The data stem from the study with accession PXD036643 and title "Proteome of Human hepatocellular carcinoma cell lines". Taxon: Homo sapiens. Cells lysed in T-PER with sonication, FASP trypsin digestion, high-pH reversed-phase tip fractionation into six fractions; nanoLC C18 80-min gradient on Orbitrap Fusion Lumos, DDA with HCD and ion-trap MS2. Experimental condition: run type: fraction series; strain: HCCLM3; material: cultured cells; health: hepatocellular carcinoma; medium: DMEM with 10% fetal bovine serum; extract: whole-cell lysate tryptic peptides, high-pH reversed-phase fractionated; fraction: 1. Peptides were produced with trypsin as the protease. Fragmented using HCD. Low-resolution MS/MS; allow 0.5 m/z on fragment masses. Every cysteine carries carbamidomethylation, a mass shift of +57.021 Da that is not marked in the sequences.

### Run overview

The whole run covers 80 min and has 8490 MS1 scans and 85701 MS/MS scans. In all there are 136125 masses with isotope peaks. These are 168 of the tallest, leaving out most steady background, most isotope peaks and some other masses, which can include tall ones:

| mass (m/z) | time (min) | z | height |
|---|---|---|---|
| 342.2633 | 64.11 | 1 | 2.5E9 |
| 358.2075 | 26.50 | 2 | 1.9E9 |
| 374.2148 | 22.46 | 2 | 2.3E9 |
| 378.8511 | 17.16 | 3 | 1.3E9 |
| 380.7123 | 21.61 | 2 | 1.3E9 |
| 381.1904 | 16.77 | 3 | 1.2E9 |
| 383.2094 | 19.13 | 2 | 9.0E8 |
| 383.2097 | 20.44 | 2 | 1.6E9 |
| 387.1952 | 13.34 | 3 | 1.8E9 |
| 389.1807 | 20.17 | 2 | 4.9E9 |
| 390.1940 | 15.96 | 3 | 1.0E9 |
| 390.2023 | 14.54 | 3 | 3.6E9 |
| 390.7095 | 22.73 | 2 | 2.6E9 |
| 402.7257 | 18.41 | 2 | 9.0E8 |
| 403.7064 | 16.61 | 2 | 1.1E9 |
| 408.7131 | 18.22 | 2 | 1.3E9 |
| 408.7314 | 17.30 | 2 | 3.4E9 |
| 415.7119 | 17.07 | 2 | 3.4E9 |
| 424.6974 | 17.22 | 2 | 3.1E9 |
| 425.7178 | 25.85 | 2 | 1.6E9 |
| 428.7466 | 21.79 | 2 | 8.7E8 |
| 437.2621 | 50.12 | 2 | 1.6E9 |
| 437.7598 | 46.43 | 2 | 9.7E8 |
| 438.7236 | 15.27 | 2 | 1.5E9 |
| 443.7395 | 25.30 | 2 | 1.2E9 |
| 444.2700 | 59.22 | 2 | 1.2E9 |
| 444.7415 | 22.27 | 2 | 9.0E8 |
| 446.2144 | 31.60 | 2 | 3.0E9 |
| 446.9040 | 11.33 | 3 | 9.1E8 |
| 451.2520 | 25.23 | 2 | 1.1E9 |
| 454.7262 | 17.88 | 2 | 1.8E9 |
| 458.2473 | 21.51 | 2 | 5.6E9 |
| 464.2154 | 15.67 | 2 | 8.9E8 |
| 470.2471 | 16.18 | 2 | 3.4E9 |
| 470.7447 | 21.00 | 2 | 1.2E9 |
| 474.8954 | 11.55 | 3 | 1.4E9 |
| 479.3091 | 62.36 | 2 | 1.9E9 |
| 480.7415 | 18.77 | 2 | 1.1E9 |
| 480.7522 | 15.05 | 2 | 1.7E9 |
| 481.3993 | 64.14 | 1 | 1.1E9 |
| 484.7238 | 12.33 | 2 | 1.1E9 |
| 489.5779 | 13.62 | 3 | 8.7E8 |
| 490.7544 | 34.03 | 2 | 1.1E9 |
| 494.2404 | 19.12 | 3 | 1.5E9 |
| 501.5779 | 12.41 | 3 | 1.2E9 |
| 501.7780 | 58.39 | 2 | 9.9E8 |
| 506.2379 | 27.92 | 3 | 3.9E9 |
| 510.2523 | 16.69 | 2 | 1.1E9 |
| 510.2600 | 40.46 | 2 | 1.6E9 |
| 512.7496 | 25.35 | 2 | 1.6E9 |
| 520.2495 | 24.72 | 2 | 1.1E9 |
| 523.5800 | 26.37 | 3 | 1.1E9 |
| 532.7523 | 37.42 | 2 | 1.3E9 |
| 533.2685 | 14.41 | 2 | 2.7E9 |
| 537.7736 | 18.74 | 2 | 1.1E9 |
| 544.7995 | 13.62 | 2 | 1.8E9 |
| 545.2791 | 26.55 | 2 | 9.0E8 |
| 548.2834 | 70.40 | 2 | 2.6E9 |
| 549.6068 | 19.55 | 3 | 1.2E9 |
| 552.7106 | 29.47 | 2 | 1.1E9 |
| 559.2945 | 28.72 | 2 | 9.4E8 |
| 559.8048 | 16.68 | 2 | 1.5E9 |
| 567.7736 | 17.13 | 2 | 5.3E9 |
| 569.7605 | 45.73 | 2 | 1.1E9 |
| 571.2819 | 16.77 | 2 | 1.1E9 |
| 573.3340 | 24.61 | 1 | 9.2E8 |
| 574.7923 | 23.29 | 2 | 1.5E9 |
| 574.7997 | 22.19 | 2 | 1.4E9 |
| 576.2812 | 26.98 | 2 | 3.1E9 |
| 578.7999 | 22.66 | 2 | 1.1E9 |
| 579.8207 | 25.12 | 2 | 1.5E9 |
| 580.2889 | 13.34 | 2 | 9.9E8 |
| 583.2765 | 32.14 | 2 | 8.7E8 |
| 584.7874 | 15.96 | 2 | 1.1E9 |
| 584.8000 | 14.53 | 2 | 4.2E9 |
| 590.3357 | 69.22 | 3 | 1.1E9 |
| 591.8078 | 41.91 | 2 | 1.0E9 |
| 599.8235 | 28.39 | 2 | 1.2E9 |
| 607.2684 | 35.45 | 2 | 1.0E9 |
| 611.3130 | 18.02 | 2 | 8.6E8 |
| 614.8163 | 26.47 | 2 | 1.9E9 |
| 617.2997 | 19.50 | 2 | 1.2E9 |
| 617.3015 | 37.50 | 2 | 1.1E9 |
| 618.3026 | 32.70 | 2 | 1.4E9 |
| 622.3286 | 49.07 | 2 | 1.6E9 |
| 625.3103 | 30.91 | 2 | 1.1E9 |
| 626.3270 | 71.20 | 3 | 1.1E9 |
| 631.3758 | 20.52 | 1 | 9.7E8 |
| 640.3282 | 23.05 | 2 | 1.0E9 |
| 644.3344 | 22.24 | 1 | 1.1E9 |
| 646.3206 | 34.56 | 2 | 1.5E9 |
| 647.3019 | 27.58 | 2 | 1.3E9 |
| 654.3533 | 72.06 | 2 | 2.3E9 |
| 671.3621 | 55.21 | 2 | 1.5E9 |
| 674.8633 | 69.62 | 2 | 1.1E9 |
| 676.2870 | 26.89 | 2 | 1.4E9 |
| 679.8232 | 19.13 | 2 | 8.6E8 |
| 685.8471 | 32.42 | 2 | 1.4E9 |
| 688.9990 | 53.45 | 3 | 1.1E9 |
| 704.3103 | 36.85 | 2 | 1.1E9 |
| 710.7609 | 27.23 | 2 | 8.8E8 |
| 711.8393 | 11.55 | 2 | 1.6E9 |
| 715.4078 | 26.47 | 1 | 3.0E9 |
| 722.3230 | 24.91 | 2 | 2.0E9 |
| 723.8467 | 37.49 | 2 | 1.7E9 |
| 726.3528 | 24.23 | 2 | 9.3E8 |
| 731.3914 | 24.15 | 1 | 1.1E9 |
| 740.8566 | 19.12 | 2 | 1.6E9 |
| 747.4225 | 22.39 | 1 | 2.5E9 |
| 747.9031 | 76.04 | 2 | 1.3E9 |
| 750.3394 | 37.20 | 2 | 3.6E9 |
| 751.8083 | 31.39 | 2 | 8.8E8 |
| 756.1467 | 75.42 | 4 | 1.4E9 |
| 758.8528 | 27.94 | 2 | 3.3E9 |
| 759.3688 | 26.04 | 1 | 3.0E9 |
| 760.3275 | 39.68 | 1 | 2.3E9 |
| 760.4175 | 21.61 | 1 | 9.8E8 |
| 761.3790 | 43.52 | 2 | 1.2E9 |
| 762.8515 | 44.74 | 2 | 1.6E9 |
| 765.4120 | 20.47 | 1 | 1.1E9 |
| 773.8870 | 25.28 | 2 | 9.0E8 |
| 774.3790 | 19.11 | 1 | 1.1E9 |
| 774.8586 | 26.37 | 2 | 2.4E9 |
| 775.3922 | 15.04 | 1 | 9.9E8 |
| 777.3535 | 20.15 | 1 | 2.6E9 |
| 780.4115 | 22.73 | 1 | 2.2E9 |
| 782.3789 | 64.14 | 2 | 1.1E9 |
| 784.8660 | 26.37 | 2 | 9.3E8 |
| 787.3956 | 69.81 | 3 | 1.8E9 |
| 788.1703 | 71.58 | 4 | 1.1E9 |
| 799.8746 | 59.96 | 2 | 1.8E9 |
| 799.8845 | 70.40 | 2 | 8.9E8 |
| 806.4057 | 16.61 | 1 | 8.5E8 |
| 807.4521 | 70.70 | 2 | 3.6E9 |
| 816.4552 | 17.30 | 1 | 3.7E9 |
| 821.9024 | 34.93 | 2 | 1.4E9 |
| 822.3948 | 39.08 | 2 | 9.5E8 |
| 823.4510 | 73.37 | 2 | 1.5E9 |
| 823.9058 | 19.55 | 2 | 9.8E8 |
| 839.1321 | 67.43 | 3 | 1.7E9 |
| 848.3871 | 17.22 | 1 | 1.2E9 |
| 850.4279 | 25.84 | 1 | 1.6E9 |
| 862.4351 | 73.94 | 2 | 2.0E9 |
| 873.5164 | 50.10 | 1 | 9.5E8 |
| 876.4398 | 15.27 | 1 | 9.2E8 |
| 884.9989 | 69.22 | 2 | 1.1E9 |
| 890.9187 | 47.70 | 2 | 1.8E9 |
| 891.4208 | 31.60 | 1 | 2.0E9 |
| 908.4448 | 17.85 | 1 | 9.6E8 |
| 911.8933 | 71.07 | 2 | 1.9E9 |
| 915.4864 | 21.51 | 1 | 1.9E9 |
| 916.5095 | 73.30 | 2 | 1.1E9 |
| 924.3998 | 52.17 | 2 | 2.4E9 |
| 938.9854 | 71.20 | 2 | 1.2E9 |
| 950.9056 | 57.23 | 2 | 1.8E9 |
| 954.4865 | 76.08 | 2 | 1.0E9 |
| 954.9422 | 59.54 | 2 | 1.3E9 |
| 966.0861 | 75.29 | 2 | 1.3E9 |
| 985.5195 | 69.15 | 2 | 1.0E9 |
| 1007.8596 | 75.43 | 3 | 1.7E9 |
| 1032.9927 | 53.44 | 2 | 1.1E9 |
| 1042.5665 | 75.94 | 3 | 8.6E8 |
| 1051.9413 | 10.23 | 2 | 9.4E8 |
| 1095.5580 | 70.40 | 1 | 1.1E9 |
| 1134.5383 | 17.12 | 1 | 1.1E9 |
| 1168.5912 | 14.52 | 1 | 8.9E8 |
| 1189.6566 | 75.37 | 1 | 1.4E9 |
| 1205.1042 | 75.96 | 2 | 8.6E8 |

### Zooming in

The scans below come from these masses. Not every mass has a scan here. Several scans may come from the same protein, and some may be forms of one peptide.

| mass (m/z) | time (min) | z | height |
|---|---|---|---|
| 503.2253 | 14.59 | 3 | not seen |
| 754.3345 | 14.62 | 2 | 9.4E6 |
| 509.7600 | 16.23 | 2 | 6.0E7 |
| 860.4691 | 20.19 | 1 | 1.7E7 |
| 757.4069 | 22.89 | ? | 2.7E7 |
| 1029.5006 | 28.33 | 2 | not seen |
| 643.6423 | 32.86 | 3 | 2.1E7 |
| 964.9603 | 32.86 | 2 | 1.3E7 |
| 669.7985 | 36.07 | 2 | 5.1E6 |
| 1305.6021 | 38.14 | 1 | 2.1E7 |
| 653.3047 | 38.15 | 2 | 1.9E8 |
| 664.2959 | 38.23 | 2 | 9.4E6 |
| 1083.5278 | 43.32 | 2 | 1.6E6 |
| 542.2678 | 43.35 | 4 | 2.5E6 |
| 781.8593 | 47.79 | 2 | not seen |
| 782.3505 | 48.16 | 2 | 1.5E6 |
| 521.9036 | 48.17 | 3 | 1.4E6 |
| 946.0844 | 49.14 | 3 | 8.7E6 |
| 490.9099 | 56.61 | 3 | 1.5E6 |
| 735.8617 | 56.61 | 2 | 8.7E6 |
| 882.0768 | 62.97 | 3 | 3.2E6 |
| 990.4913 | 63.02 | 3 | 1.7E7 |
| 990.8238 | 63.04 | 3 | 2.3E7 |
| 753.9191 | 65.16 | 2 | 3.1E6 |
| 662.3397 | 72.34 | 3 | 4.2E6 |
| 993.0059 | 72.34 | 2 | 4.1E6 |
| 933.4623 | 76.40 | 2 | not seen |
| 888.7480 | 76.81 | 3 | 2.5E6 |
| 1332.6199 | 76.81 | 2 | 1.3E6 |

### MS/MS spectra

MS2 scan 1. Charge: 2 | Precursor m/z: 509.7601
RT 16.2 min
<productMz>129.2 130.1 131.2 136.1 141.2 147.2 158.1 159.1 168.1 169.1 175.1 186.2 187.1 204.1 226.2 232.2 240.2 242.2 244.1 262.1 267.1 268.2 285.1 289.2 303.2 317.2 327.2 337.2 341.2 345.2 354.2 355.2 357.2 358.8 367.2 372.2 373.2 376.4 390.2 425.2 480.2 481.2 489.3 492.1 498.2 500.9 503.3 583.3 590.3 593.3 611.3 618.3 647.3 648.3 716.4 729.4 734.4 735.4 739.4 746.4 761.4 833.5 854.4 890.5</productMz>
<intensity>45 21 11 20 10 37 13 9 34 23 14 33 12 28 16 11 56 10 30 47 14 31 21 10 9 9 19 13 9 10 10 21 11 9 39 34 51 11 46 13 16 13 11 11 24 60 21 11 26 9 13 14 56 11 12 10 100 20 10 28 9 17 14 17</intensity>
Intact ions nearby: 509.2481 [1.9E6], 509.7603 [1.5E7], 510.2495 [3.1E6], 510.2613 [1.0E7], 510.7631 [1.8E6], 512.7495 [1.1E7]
Marked peaks: y1-H2O 129.2, y1 147.2, a2 158.1, b2-H2O 168.1, b2 186.2, y2 262.1, b3-H2O 267.1, b3-NH3 268.2, b3 285.1, b4-H2O 354.2, b4-NH3 355.2, b4 372.2, y3-NH3 373.2, y3 390.2, b6-H2O 498.2, precursor-H2O++ 500.9, y4 503.3, y5 590.3, b7-H2O 611.3, y6 647.3, y6 isotope 648.3, y7-H2O 716.4, a8 729.4, y7 734.4, y7 isotope 735.4, b8-H2O 739.4, y8 833.5, b9-H2O 854.4, y9 890.5
Top hit: QGVSGSIQDK (confidence 0.99)
Protein: Inosine-5'-monophosphate dehydrogenase 1 (IMPDH1, P20839)

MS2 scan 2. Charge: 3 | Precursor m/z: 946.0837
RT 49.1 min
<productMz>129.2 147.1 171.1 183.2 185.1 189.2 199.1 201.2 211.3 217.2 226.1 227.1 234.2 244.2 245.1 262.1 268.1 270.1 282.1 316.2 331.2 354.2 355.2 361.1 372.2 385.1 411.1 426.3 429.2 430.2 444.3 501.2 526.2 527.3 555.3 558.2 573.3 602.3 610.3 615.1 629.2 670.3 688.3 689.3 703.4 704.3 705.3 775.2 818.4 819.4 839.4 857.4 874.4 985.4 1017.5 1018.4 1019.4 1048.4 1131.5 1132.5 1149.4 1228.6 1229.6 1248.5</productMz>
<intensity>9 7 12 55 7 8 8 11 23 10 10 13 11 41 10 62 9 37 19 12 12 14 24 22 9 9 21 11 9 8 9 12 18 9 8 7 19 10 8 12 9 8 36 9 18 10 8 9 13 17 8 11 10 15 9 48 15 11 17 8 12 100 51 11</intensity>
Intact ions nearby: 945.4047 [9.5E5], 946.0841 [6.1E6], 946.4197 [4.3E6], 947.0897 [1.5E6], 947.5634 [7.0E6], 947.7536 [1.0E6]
Marked peaks: y1-H2O 129.2, y1 147.1, y2-H2O 226.1, y2-NH3 227.1, y2 244.2, b2 262.1, y3-H2O 354.2, y3-NH3 355.2, b3 361.1, y3 372.2, y4 501.2, y5 602.3, y6 703.4, y6 isotope 704.3, y7 818.4, y9 1018.4, y9 isotope 1019.4, b10 1048.4, y10 1131.5, y10 isotope 1132.5, y11 1228.6, y11 isotope 1229.6, b12-H2O 1248.5
Top hit: TCVPSTSAEDMSENVPIAEDTTEQPK (confidence 0.99)
Protein: Rab proteins geranylgeranyltransferase component A 1 (CHM, P24386)

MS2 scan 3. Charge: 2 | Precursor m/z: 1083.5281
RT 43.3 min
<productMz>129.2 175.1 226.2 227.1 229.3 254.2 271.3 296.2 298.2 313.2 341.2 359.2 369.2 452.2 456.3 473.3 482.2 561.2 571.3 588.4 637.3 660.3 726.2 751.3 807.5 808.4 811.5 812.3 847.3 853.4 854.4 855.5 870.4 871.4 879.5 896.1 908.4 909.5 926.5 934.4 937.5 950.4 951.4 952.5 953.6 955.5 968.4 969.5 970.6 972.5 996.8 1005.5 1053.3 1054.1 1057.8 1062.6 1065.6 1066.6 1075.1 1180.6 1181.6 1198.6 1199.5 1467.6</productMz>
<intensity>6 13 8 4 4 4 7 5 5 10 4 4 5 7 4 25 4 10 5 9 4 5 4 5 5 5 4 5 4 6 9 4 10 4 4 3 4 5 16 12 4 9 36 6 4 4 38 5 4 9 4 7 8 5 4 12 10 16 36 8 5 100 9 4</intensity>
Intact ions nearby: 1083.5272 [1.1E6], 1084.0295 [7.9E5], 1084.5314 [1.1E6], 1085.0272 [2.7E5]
Marked peaks: a1 129.2, y1 175.1, b2-NH3 296.2, b2 313.2, y3-H2O 341.2, y3 359.2, y4-NH3 456.3, y4 473.3, y5 588.4, b8 853.4, y17-H2O++ or y17-NH3++ 854.4, b9-H2O 950.4, b9-NH3 951.4, b9-NH3 isotope 952.5, y9-NH3 955.5, b9 968.4, b9 isotope 969.5, y9 972.5, y19++ 1005.5, b10 1065.6, y11-H2O 1180.6, y11 1198.6, y11 isotope 1199.5, y14 1467.6
Top hit: RREEGAPGDPEAALEDNLAR (confidence 0.99)
Protein: Mannosyl-oligosaccharide 1,2-alpha-mannosidase IA (MAN1A1, P33908)

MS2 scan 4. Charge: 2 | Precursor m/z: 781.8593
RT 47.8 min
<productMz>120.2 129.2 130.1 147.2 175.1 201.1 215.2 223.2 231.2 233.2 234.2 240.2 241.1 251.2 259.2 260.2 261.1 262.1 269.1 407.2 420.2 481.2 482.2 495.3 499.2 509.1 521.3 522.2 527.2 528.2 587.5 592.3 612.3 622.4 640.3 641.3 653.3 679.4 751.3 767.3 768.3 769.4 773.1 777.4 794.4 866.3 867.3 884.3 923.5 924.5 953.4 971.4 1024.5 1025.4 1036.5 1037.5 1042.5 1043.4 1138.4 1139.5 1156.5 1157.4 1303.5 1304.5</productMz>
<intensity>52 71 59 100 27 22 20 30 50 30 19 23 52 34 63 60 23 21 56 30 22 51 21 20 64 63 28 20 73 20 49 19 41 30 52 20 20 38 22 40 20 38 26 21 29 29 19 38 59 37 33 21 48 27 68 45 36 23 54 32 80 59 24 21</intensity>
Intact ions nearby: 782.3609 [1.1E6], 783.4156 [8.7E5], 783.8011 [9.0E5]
Marked peaks: F immonium 120.2, y1-H2O 129.2, y1 147.2, a2 231.2, b2-H2O 241.1, b2 259.2, y3 407.2, a4 499.2, b4-H2O 509.1, y4 521.3, b4 527.2, b4 isotope 528.2, y10++ 587.5, y5 592.3, a5 612.3, b5-H2O 622.4, b5 640.3, b5 isotope 641.3, y11++ 653.3, y6 679.4, b6-H2O 751.3, b6 769.4, precursor-H2O++ 773.1, y7-NH3 777.4, y7 794.4, b7-H2O 866.3, b7-H2O isotope 867.3, b7 884.3, y8 923.5, y8 isotope 924.5, b8-H2O 953.4, b8 971.4, y9 1036.5, y9 isotope 1037.5, b9 1042.5, b9 isotope 1043.4, b10-H2O 1138.4, b10-H2O isotope 1139.5, b10 1156.5, b10 isotope 1157.4, b11 1303.5
Top hit: EEMHLEDSANFIK (confidence 0.99)
Protein: Sarcoplasmic/endoplasmic reticulum calcium ATPase 2 (ATP2A2, P16615)

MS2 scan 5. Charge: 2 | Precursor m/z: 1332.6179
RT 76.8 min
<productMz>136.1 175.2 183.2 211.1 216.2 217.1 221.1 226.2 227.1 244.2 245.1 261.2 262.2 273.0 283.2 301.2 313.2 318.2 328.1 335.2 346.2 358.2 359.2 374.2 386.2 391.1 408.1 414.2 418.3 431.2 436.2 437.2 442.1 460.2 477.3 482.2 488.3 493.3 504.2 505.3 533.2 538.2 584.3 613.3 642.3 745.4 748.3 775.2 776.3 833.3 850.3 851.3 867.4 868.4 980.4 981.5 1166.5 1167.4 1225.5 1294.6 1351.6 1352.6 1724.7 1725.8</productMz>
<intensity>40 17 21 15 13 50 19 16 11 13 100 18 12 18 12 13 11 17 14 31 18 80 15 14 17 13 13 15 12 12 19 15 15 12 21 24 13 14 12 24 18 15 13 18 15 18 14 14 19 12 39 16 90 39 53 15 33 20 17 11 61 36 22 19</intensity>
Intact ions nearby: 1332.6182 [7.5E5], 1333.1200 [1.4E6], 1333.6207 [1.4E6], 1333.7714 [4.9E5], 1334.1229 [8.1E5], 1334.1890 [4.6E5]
Marked peaks: y1 175.2, b2 221.1, b3-NH3 or y2-NH3 318.2, y2 or b3 335.2, a4 408.1, b4-H2O 418.3, b4 436.2, y3 482.2, a5 505.3, b5 533.2, y4 642.3, b7-NH3 776.3, y6-NH3 850.3, y6-NH3 isotope 851.3, y6 867.4, y6 isotope 868.4, y7 980.4, y7 isotope 981.5, y9 1166.5, y9 isotope 1167.4, y10 1294.6, y11 1351.6, y11 isotope 1352.6, y14 1724.7, y14 isotope 1725.8
Top hit: YGNTPFLFPLYGQGELPQCFCR (confidence 0.99)
Protein: Rab proteins geranylgeranyltransferase component A 1 (CHM, P24386)

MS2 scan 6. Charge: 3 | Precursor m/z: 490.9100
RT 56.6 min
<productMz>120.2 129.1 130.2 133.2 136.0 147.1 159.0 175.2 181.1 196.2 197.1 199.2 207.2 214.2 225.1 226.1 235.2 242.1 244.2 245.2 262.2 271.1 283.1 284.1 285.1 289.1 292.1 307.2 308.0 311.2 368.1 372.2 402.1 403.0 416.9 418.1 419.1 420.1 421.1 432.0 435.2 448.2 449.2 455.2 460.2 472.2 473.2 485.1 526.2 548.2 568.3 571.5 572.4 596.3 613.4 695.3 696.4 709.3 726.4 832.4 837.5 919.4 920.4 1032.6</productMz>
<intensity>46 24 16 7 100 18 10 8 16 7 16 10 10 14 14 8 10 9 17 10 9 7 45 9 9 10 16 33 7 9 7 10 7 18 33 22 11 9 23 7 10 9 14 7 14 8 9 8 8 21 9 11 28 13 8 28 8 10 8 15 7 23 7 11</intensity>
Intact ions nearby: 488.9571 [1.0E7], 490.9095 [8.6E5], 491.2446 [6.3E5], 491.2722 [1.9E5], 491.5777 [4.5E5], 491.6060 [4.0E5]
Marked peaks: F immonium 120.2, y1-H2O 129.1, Y immonium 136.0, y1 147.1, a2 283.1, y2-H2O 289.1, y2 307.2, b2 or b5-H2O++ 311.2, y6++ 416.9, y3-NH3 418.1, y3 435.2, y7++ 460.2, precursor-H2O+++ 485.1, y4 548.2, y5 695.3, y5 isotope 696.4, y6 832.4, y7 919.4, y7 isotope 920.4, y8 1032.6
Top hit: FYQLSHFLQCK (confidence 0.99)
Protein: Sarcoplasmic/endoplasmic reticulum calcium ATPase 2 (ATP2A2, P16615)

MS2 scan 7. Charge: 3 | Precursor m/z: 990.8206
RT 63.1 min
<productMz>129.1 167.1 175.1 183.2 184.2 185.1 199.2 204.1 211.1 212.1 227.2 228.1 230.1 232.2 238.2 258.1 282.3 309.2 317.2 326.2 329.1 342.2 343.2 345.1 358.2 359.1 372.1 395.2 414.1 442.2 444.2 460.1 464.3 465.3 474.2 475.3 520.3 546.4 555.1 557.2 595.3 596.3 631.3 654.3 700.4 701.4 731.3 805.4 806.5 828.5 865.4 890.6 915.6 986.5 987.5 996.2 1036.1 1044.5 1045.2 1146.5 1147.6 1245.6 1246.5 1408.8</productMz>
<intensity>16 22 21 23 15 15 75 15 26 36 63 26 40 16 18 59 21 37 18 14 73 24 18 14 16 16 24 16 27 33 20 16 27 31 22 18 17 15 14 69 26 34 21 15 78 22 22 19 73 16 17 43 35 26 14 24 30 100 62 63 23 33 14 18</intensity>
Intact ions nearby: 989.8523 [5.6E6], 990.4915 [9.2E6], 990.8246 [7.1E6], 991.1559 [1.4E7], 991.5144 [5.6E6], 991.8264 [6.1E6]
Marked peaks: y1 175.1, a2 199.2, b2 227.2, b3 326.2, y3-NH3 358.2, y4 474.2, b11++ 596.3, b6 654.3, y6 700.4, y6 isotope 701.4, y7 828.5, y15++ 890.6, y8 915.6, y9 986.5, y9 isotope 987.5, y18-H2O++ 1036.1, y18++ 1045.2, y10 1146.5, y10 isotope 1147.6, y11 1245.6, y11 isotope 1246.5, y12 1408.8
Top hit: LLVPCALDPPN(deam)PNCYVCASKPEVTVR (confidence 0.55) or LLVPCALDPPNPN(deam)CYVCASKPEVTVR (confidence 0.10) or LLVPCALDPPNPNCYVCASKPEVTVR with an M+1 precursor (confidence 0.10) or other (confidence 0.25)
Protein: SUMO-activating enzyme subunit 2 (UBA2, Q9UBT2), if the peptide is right

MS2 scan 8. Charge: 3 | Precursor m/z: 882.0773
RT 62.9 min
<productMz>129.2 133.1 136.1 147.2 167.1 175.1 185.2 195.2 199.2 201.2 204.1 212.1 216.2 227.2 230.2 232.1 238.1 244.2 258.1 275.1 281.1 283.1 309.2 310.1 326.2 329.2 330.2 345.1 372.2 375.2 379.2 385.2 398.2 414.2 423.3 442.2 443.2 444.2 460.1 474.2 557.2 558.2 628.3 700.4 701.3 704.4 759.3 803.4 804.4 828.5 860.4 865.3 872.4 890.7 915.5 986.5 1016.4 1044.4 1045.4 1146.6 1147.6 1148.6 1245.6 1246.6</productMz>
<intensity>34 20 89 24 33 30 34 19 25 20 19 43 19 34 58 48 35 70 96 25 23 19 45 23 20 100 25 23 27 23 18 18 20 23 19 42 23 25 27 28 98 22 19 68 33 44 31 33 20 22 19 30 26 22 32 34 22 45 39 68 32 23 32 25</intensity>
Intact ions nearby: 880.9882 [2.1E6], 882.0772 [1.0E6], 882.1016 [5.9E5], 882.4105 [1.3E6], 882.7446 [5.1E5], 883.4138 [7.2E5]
Marked peaks: Y immonium 136.1, y1 175.1, a2 230.2, b2 258.1, b3 329.2, y3 375.2, a4 414.2, b4 442.2, y4 474.2, b5 557.2, b5 isotope 558.2, y6 700.4, y6 isotope 701.3, y7 828.5, b8 or b15++ 865.3, y15++ 890.7, y8 915.5, y9 986.5, y18++ 1044.4, y10 1146.6, y10 isotope 1147.6, y11 1245.6, y11 isotope 1246.6
Top hit: PCALDPPNPNCYVCASKPEVTVR (confidence 0.99)
Protein: SUMO-activating enzyme subunit 2 (UBA2, Q9UBT2)

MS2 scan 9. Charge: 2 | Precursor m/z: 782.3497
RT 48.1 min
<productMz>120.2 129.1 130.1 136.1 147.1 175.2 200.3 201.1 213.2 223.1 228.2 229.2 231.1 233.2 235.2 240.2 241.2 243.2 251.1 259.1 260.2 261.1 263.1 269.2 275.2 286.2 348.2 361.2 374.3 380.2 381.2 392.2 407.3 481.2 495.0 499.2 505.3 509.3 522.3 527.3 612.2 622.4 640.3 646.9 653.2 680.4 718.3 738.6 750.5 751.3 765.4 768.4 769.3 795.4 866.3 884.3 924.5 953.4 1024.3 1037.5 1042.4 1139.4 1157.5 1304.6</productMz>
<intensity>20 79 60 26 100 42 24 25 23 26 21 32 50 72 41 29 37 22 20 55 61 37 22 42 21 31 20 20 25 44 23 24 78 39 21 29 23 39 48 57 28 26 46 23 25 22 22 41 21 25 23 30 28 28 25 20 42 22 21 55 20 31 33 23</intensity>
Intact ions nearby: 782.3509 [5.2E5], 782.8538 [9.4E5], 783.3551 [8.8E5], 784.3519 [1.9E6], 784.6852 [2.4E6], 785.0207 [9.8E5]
Against scan 4, the neutral mass is about 0.98 Da heavier. Shared peaks include scan 4's b2, b4, b5, b7, b9, y1 and y3.
Marked peaks: F immonium 120.2, y1-H2O 129.1, y1 147.1, a2 231.1, b2-H2O 241.2, y2-NH3 243.2, b2 259.1, y2 260.2, y3 407.3, a4 499.2, y4-NH3 505.3, b4-H2O 509.3, y4 522.3, b4 527.3, b5-H2O 622.4, b5 640.3, y6 680.4, b6-H2O 751.3, y7 795.4, b7-H2O 866.3, b7 884.3, y8 924.5, b8-H2O 953.4, b9-H2O 1024.3, y9 1037.5, b9 1042.4, b10-H2O 1139.4, b10 1157.5, b11 1304.6
Top hit: EEMHLEDSAN(deam)FIK (confidence 0.99)
Protein: Sarcoplasmic/endoplasmic reticulum calcium ATPase 2 (ATP2A2, P16615)

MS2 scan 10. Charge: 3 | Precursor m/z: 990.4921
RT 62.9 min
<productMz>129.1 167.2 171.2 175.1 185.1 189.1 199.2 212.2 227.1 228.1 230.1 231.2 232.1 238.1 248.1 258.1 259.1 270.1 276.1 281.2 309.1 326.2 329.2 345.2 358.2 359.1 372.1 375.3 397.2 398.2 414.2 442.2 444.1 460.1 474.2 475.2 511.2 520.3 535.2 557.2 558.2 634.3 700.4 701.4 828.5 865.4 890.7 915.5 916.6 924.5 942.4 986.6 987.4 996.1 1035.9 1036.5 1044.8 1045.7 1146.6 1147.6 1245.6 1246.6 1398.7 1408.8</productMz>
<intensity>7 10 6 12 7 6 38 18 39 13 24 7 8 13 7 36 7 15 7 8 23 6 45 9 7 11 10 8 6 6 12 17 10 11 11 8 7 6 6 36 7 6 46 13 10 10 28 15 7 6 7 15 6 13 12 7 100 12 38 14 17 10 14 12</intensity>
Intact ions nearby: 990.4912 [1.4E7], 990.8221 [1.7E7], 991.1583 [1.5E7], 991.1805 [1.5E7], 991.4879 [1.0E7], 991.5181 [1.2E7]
Against scan 8, the neutral mass is about 325.24 Da heavier. Recurring here: that scan's y6, y7, y8, y9, y10, y11, y15++ and y18++.
Marked peaks: y1 175.1, a2 199.2, b4++ 212.2, b2 227.1, y4++ 238.1, b3 326.2, y3-NH3 358.2, y3 375.3, y4 474.2, y6 700.4, y7 828.5, y15++ 890.7, y8 915.5, y8 isotope 916.6, y9 986.6, y9 isotope 987.4, y17++ 996.1, y18++ 1044.8, y10 1146.6, y10 isotope 1147.6, y11 1245.6, y11 isotope 1246.6, y12 1408.8
Top hit: LLVPCALDPPNPNCYVCASKPEVTVR (confidence 0.99)
Protein: SUMO-activating enzyme subunit 2 (UBA2, Q9UBT2)

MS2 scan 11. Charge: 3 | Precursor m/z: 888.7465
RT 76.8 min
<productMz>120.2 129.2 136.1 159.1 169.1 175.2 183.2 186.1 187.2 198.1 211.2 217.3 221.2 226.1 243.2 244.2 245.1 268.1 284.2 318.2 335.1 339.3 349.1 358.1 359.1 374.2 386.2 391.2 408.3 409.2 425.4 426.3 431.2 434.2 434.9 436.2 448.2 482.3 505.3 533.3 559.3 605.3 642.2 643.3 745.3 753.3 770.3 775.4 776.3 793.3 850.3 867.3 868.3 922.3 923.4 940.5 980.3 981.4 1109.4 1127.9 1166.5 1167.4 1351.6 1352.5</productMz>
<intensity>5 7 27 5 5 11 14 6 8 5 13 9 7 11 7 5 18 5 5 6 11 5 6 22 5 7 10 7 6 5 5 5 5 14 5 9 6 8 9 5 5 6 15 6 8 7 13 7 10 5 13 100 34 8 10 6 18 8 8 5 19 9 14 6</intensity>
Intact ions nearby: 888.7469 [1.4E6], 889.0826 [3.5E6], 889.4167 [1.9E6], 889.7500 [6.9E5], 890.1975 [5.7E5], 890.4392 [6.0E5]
The same neutral mass as scan 5, in a different charge state and at about the same time. The peaks in common include scan 5's b5, y1, y3, y4, y6, y7, y9 and y11.
Marked peaks: F immonium 120.2, Y immonium 136.1, y1 175.2, b2 221.2, y2 or b3 335.1, y5++ 386.2, y6++ 434.2, b4 436.2, y3 482.3, a5 505.3, b5 533.3, y4 642.2, y4 isotope 643.3, y5-NH3 753.3, y5 770.3, b7-H2O 775.4, b7-NH3 776.3, b7 793.3, y6-NH3 850.3, y6 867.3, y6 isotope 868.3, b8-H2O 922.3, b8-NH3 923.4, b8 940.5, y7 980.3, y7 isotope 981.4, y8 1109.4, y9 1166.5, y9 isotope 1167.4, y11 1351.6, y11 isotope 1352.5
Top hit: YGNTPFLFPLYGQGELPQCFCR (confidence 0.99)
Protein: Rab proteins geranylgeranyltransferase component A 1 (CHM, P24386)

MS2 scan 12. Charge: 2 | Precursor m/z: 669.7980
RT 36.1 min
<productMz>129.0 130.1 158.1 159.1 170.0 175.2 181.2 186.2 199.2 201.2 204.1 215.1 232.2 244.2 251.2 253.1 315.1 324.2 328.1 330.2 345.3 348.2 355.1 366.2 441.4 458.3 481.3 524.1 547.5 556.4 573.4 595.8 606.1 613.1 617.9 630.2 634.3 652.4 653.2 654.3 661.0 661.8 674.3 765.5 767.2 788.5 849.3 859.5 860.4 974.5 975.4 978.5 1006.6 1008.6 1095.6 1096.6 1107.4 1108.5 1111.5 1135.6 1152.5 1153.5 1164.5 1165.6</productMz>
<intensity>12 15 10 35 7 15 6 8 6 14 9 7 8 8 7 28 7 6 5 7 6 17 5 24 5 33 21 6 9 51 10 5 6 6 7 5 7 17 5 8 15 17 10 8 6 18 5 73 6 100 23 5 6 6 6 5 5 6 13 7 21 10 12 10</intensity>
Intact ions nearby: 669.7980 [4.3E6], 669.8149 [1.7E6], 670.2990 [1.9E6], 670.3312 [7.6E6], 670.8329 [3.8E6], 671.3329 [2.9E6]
Marked peaks: y1-H2O 129.0, y1-NH3 130.1, y2-H2O 186.2, y2 204.1, b2 244.2, y3-H2O 315.1, y6 630.2, precursor-H2O++ 661.0, precursor-NH3++ 661.8, b7-H2O 788.5, a8 849.3, b8-H2O 859.5, a9 978.5, b9 1006.6, y9 1008.6, y10 1095.6, a10 1107.4, y11 1152.5, y11 isotope 1153.5, a11 1164.5
Top hit: WGSNELPAEEGK with a sodium ion in place of a proton (+21.982 Da); the site is not settled (confidence 0.90)
Protein: Sarcoplasmic/endoplasmic reticulum calcium ATPase 2 (ATP2A2, P16615)

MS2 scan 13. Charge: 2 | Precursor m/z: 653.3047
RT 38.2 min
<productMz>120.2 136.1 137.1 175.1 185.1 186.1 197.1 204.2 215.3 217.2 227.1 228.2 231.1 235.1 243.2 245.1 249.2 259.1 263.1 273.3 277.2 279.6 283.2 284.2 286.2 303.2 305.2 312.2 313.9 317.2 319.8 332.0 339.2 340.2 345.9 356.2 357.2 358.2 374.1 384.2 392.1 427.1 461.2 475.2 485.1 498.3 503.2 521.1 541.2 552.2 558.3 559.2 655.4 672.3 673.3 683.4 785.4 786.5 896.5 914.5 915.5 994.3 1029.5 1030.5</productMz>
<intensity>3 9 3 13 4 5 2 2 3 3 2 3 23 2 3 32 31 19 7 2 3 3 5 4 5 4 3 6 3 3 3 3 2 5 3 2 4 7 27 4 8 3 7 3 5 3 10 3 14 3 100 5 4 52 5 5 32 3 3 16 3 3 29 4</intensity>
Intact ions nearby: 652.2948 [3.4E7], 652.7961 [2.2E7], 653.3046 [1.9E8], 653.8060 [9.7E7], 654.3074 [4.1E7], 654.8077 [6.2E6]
Marked peaks: F immonium 120.2, y1 175.1, a2 249.2, b2-H2O 259.1, b2 277.2, y5++ 279.6, y2-NH3 286.2, y2 303.2, y3-H2O 356.2, y3-NH3 357.2, b3-H2O or y3 374.1, b3 392.1, y4 461.2, b4-H2O 503.2, b4 521.1, y5-NH3 541.2, y5 558.3, y5 isotope 559.2, y6 672.3, y6 isotope 673.3, y7 785.4, y7 isotope 786.5, y8-H2O 896.5, y8 914.5, y9 1029.5, y9 isotope 1030.5
Top hit: EFDELNPSAQR (confidence 0.99)
Protein: Sarcoplasmic/endoplasmic reticulum calcium ATPase 2 (ATP2A2, P16615)

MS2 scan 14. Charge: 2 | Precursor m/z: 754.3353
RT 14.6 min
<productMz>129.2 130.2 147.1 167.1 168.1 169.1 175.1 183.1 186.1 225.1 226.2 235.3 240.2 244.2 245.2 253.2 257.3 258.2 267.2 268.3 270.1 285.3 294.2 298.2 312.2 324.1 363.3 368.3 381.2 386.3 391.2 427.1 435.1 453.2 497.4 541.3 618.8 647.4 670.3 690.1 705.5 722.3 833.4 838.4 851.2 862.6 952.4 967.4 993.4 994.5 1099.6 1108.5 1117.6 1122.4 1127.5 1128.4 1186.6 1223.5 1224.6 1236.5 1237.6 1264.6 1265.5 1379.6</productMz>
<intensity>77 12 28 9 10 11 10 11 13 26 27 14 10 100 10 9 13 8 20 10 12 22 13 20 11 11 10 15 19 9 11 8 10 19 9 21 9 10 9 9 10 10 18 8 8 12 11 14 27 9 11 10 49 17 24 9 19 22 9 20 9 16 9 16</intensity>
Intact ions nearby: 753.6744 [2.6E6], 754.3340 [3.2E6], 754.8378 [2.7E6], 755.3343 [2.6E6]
Marked peaks: y1-H2O 129.2, y1 147.1, b2-H2O 168.1, b2-NH3 169.1, b2 186.1, y2-H2O 226.2, y2 244.2, a3 257.3, b3-H2O 267.2, b3 285.3, y3-H2O 363.3, b4-H2O 368.3, y3 381.2, b4 386.3, b5-H2O or y7++ 497.4, y4 541.3, y5 670.3, y6 833.4, b7 838.4, b8 967.4, y7 993.4, y7 isotope 994.5, y8 1122.4, b9 1127.5, b9 isotope 1128.4, y9 1223.5, y9 isotope 1224.6, a10 1236.5, b10 1264.6, b10 isotope 1265.5, y11 1379.6
Top hit: KGVTECYECHPK (confidence 0.99)
Protein: SUMO-activating enzyme subunit 2 (UBA2, Q9UBT2)

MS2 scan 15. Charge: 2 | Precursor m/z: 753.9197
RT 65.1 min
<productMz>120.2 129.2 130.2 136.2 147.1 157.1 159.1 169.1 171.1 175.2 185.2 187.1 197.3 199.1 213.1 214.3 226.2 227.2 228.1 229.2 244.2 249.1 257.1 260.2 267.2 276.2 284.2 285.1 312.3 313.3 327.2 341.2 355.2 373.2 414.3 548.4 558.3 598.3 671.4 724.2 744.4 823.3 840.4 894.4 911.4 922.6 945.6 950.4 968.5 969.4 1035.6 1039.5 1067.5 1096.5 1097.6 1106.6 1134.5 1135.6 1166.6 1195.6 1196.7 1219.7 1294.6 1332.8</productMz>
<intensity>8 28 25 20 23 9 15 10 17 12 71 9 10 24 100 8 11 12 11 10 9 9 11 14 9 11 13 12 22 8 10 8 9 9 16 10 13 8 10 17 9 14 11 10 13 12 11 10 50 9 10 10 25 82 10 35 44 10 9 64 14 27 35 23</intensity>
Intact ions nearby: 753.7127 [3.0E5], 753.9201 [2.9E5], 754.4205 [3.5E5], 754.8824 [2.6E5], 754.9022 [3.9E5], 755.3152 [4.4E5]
Marked peaks: y1 147.1, a2 185.2, b2 213.1, y2 260.2, a3 284.2, b3 312.3, y3-H2O 355.2, y3 373.2, y12++ 598.3, y8 911.4, y9-H2O 950.4, y9 968.5, y9 isotope 969.4, y10 1039.5, y11 1096.5, y11 isotope 1097.6, a12 1106.6, b12 1134.5, b12 isotope 1135.6, y12 1195.6, y12 isotope 1196.7, y13 1294.6
Top hit: VLVVGAGGIGCELLK plus a sodium ion in place of a proton (+21.982 Da), site not determined (confidence 0.90)
Protein: SUMO-activating enzyme subunit 2 (UBA2, Q9UBT2)

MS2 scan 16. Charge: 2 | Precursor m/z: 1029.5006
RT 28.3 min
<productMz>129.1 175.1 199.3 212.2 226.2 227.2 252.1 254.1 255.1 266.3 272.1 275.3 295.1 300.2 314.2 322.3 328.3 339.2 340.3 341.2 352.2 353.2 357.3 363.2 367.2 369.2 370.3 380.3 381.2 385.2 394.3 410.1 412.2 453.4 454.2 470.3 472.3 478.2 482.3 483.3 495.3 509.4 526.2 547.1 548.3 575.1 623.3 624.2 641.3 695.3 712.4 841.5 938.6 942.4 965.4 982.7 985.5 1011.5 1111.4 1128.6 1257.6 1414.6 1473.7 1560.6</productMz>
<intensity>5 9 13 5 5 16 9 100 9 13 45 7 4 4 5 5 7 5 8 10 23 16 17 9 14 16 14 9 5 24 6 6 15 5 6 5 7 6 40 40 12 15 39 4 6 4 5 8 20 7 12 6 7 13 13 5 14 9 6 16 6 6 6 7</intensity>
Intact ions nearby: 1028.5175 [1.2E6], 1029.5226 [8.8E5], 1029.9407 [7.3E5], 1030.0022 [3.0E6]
Marked peaks: y1-H2O 129.1, b3-H2O 254.1, b3 272.1, y2 275.3, a4 357.3, b4-H2O 367.2, b4 385.2, y3-H2O 394.3, y3 412.2, a5 470.3, y4 526.2, y5-H2O 623.3, y5-NH3 624.2, y5 641.3, y6-NH3 695.3, y6 712.4, y7 841.5, y8 942.4, y10-NH3 1111.4, y10 1128.6, y11 1257.6, y13 1473.7, y14 1560.6
Top hit: GTILISSEEGETEAN(deam)NHKK (confidence 0.85) or GTILISSEEGETEANN(deam)HKK (confidence 0.10)
Protein: SUMO-activating enzyme subunit 2 (UBA2, Q9UBT2)

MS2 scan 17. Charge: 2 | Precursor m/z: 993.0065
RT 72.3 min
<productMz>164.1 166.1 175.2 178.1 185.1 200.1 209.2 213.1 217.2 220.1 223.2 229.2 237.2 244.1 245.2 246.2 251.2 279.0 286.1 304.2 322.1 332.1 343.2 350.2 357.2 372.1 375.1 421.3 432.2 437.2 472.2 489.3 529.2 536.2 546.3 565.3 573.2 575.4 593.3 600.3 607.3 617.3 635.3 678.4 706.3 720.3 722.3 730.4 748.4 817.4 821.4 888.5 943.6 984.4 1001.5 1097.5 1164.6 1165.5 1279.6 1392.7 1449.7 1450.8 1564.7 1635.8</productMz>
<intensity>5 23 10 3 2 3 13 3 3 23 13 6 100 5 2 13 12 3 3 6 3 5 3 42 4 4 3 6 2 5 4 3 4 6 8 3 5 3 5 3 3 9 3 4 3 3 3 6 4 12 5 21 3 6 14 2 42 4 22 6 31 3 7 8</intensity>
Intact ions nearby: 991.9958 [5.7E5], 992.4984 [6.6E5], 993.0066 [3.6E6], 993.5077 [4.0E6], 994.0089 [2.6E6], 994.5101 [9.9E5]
Marked peaks: y1 175.2, a2 209.2, b2-NH3 220.1, b2 237.2, y2 246.2, b3-H2O 332.1, b3 350.2, y3-H2O 357.2, y3 375.1, b4 421.3, y4 432.2, y5-NH3 472.2, y5 489.3, y6-NH3 529.2, b5 536.2, y6 546.3, a6 565.3, b6-H2O 575.4, b6 593.3, y7-NH3 600.3, y7 617.3, a7 678.4, b7 706.3, y8 730.4, y9 817.4, b8 821.4, y10 888.5, y19++ 943.6, y11 1001.5, b10 1097.5, y12 1164.6, y12 isotope 1165.5, y13 1279.6, y14 1392.7, y15 1449.7, y15 isotope 1450.8, y16 1564.7, y17 1635.8
Top hit: VHIADGLDYIASLAGGGEAR (confidence 0.99)
Protein: eEF1A lysine and N-terminal methyltransferase (METTL13, Q8N6R0)

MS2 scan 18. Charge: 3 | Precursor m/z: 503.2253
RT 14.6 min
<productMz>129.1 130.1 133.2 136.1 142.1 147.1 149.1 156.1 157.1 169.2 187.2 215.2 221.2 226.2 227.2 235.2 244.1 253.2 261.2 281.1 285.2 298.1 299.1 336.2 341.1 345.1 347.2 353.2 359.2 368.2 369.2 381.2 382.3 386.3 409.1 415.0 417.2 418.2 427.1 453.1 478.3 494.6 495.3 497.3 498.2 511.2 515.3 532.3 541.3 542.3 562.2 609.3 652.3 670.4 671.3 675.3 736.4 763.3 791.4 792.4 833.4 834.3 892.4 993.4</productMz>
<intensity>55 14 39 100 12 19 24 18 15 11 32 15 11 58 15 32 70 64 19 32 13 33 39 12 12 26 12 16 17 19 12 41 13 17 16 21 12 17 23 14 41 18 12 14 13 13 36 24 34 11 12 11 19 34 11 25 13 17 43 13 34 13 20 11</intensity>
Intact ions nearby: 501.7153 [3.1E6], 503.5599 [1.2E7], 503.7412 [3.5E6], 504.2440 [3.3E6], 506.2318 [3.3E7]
The same neutral mass as scan 14, in a different charge state and at about the same time. Recurring here: that scan's b4, y1, y2, y3, y4, y5, y6 and y7.
Marked peaks: y1-H2O 129.1, Y immonium 136.1, y1 147.1, y2-H2O 226.2, y2 244.1, b3 285.2, b4-H2O 368.2, y3 381.2, y3 isotope 382.3, b4 386.3, y6++ 417.2, b5 515.3, y4 541.3, y4 isotope 542.3, y8++ 562.2, y5 670.4, y5 isotope 671.3, b6 675.3, y6 833.4, y6 isotope 834.3, y7 993.4
Top hit: KGVTECYECHPK (confidence 0.99)
Protein: SUMO-activating enzyme subunit 2 (UBA2, Q9UBT2)

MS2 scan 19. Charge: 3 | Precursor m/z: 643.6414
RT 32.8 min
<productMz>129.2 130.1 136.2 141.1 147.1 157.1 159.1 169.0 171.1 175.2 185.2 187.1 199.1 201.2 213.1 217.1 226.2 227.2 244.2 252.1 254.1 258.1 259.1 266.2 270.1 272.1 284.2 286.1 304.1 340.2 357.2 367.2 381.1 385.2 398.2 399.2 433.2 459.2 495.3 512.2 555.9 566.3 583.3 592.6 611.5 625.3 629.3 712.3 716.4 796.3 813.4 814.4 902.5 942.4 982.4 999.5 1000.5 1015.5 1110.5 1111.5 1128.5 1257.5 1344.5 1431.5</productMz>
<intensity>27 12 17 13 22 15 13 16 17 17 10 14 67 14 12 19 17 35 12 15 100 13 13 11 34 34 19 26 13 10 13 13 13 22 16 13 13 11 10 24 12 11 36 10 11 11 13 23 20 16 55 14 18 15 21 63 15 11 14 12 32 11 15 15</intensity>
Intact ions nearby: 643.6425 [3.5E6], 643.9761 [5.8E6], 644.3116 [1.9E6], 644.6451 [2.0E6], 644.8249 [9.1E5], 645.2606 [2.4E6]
Against scan 16, this peptide measures about 129.08 Da lighter. Recurring here: that scan's b3 and b4. Moved by the same mass: that scan's y5 to 512.2 (y4 here), y6 to 583.3 (y5 here), y7 to 712.3 (y6 here), y8 to 813.4 (y7 here), y10 to 999.5 (y9 here).
Marked peaks: b2-H2O 141.1, y1 147.1, b2 159.1, a3 244.2, b3-H2O 254.1, b3 272.1, y2 284.2, b4-H2O 367.2, y3-NH3 381.1, b4 385.2, y3 398.2, y4 512.2, y10-H2O++ 555.9, y5-NH3 566.3, y5 583.3, y11++ 629.3, y6 712.3, y13++ 716.4, y7-NH3 796.3, y7 813.4, y7 isotope 814.4, y8 942.4, y9-NH3 982.4, y9 999.5, y9 isotope 1000.5, y10-H2O 1110.5, y10-H2O isotope 1111.5, y10 1128.5, y11 1257.5, y12 1344.5, y13 1431.5
Top hit: GTILISSEEGETEANNHK (confidence 0.99)
Protein: SUMO-activating enzyme subunit 2 (UBA2, Q9UBT2)

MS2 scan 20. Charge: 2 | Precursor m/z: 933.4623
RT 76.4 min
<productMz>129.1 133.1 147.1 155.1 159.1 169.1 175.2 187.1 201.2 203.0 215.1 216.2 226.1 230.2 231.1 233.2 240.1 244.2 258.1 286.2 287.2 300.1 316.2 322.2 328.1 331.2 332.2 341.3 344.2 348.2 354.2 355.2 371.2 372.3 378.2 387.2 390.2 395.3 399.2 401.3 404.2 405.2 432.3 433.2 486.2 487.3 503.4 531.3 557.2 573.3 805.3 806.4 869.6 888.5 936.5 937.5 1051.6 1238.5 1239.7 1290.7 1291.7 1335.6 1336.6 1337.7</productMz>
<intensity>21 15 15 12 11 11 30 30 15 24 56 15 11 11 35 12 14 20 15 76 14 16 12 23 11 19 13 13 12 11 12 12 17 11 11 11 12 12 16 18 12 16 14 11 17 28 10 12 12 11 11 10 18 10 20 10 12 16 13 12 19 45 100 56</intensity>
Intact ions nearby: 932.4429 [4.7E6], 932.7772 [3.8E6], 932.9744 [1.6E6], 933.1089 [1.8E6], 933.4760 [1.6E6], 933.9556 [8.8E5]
Marked peaks: W immonium 159.1, y1 175.2, a2 187.1, b2 215.1, a3 258.1, b3 286.2, y2-NH3 344.2, b4-H2O 399.2, y3 432.3, y4 531.3, y6-H2O 805.3, y7 936.5, y7 isotope 937.5, y8 1051.6, b12 1335.6, y11 1336.6, y11 isotope 1337.7
Top hit: TLAMLPGMDLQ(deam)YVAWR (confidence 0.90)
Protein: Protein O-linked-mannose beta-1,4-N-acetylglucosaminyltransferase 2 (POMGNT2, Q8NAT1)

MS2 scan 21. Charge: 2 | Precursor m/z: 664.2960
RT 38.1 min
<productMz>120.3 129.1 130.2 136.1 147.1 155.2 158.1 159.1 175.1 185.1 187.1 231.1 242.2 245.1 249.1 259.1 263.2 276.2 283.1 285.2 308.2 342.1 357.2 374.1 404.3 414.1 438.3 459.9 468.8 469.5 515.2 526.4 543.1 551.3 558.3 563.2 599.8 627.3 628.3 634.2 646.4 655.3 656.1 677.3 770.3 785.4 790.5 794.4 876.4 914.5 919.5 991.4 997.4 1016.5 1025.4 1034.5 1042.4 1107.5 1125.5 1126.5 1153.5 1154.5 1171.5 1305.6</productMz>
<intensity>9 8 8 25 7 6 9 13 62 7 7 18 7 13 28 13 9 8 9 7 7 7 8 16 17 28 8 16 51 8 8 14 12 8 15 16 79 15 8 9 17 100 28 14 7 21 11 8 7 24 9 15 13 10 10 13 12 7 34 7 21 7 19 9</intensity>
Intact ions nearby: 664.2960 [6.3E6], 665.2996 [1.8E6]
Against scan 13, this peptide measures about 21.98 Da heavier. Shared peaks include scan 13's y1, y5, y7 and y8. Shifted by that mass: scan 13's b3 to 414.1, b4 to 543.1.
Marked peaks: y1-NH3 158.1, y1 175.1, a2 249.1, b2-H2O 259.1, y2-H2O 285.2, y3-NH3 357.2, y3 374.1, b3 414.1, a4 515.2, y9++ 526.4, b4 543.1, y5 558.3, y10++ 599.8, precursor-H2O++ 655.3, b6 770.3, y7 785.4, y8 914.5, a9 997.4, b9 1025.4, y9-NH3 1034.5, a10 1125.5, b10 1153.5, b10 isotope 1154.5
Top hit: EFDELNPSAQR, carrying a sodium ion in place of a proton (+21.982 Da) at an undetermined site (confidence 0.90)
Protein: Sarcoplasmic/endoplasmic reticulum calcium ATPase 2 (ATP2A2, P16615)

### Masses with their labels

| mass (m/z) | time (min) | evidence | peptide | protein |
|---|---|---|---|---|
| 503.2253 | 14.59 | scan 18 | KGVTECYECHPK | UBA2 |
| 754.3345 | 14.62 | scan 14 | KGVTECYECHPK | UBA2 |
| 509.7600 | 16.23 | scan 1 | QGVSGSIQDK | IMPDH1 |
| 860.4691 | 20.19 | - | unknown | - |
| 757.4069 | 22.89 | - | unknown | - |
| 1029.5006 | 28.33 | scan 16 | GTILISSEEGETEAN(deam)NHKK (site uncertain) | UBA2 |
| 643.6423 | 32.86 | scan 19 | GTILISSEEGETEANNHK | UBA2 |
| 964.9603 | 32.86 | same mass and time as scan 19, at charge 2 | GTILISSEEGETEANNHK | UBA2 |
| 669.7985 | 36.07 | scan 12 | WGSNELPAEEGK with a sodium ion in place of a proton (+21.982 Da) (unlocalised) | ATP2A2 |
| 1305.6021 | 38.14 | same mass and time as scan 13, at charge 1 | EFDELNPSAQR | ATP2A2 |
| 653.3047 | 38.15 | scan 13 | EFDELNPSAQR | ATP2A2 |
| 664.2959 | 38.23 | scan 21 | EFDELNPSAQR, carrying a sodium ion in place of a proton (+21.982 Da) at an undetermined site | ATP2A2 |
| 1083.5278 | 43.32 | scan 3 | RREEGAPGDPEAALEDNLAR | MAN1A1 |
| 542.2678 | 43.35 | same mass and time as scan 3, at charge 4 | RREEGAPGDPEAALEDNLAR | MAN1A1 |
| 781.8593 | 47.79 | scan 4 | EEMHLEDSANFIK | ATP2A2 |
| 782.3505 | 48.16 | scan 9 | EEMHLEDSAN(deam)FIK | ATP2A2 |
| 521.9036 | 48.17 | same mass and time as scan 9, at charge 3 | EEMHLEDSAN(deam)FIK | ATP2A2 |
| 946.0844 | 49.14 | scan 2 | TCVPSTSAEDMSENVPIAEDTTEQPK | CHM |
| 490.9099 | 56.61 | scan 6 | FYQLSHFLQCK | ATP2A2 |
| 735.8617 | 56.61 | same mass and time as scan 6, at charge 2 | FYQLSHFLQCK | ATP2A2 |
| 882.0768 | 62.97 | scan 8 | PCALDPPNPNCYVCASKPEVTVR | UBA2 |
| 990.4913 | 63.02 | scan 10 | LLVPCALDPPNPNCYVCASKPEVTVR | UBA2 |
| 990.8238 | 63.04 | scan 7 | LLVPCALDPPN(deam)PNCYVCASKPEVTVR (uncertain) | UBA2, if the peptide is right |
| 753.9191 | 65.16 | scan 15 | VLVVGAGGIGCELLK with a sodium ion in place of a proton (+21.982 Da); the site is not settled | UBA2 |
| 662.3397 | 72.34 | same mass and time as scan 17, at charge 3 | VHIADGLDYIASLAGGGEAR | METTL13 |
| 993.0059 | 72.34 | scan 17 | VHIADGLDYIASLAGGGEAR | METTL13 |
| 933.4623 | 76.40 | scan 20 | TLAMLPGMDLQ(deam)YVAWR | POMGNT2 |
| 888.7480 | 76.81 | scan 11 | YGNTPFLFPLYGQGELPQCFCR | CHM |
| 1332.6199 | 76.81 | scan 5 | YGNTPFLFPLYGQGELPQCFCR | CHM |

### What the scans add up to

- Scans 2, 5 and 11: 2 peptides of Rab proteins geranylgeranyltransferase component A 1 (CHM, P24386). These scans cover residues 186-211 and 368-389 of its 653 residues.
- Scans 4, 6, 9, 12, 13 and 21: 4 peptides of Sarcoplasmic/endoplasmic reticulum calcium ATPase 2 (ATP2A2, P16615). These scans cover residues 36-47, 573-585, 656-666 and 866-876 of its 1042 residues.
- Scans 8, 10, 14, 15, 16, 18 and 19: 6 peptides of SUMO-activating enzyme subunit 2 (UBA2, Q9UBT2). These scans cover residues 20-34, 153-164, 428-453 and 487-505 of its 640 residues. Scan 7 may belong here too.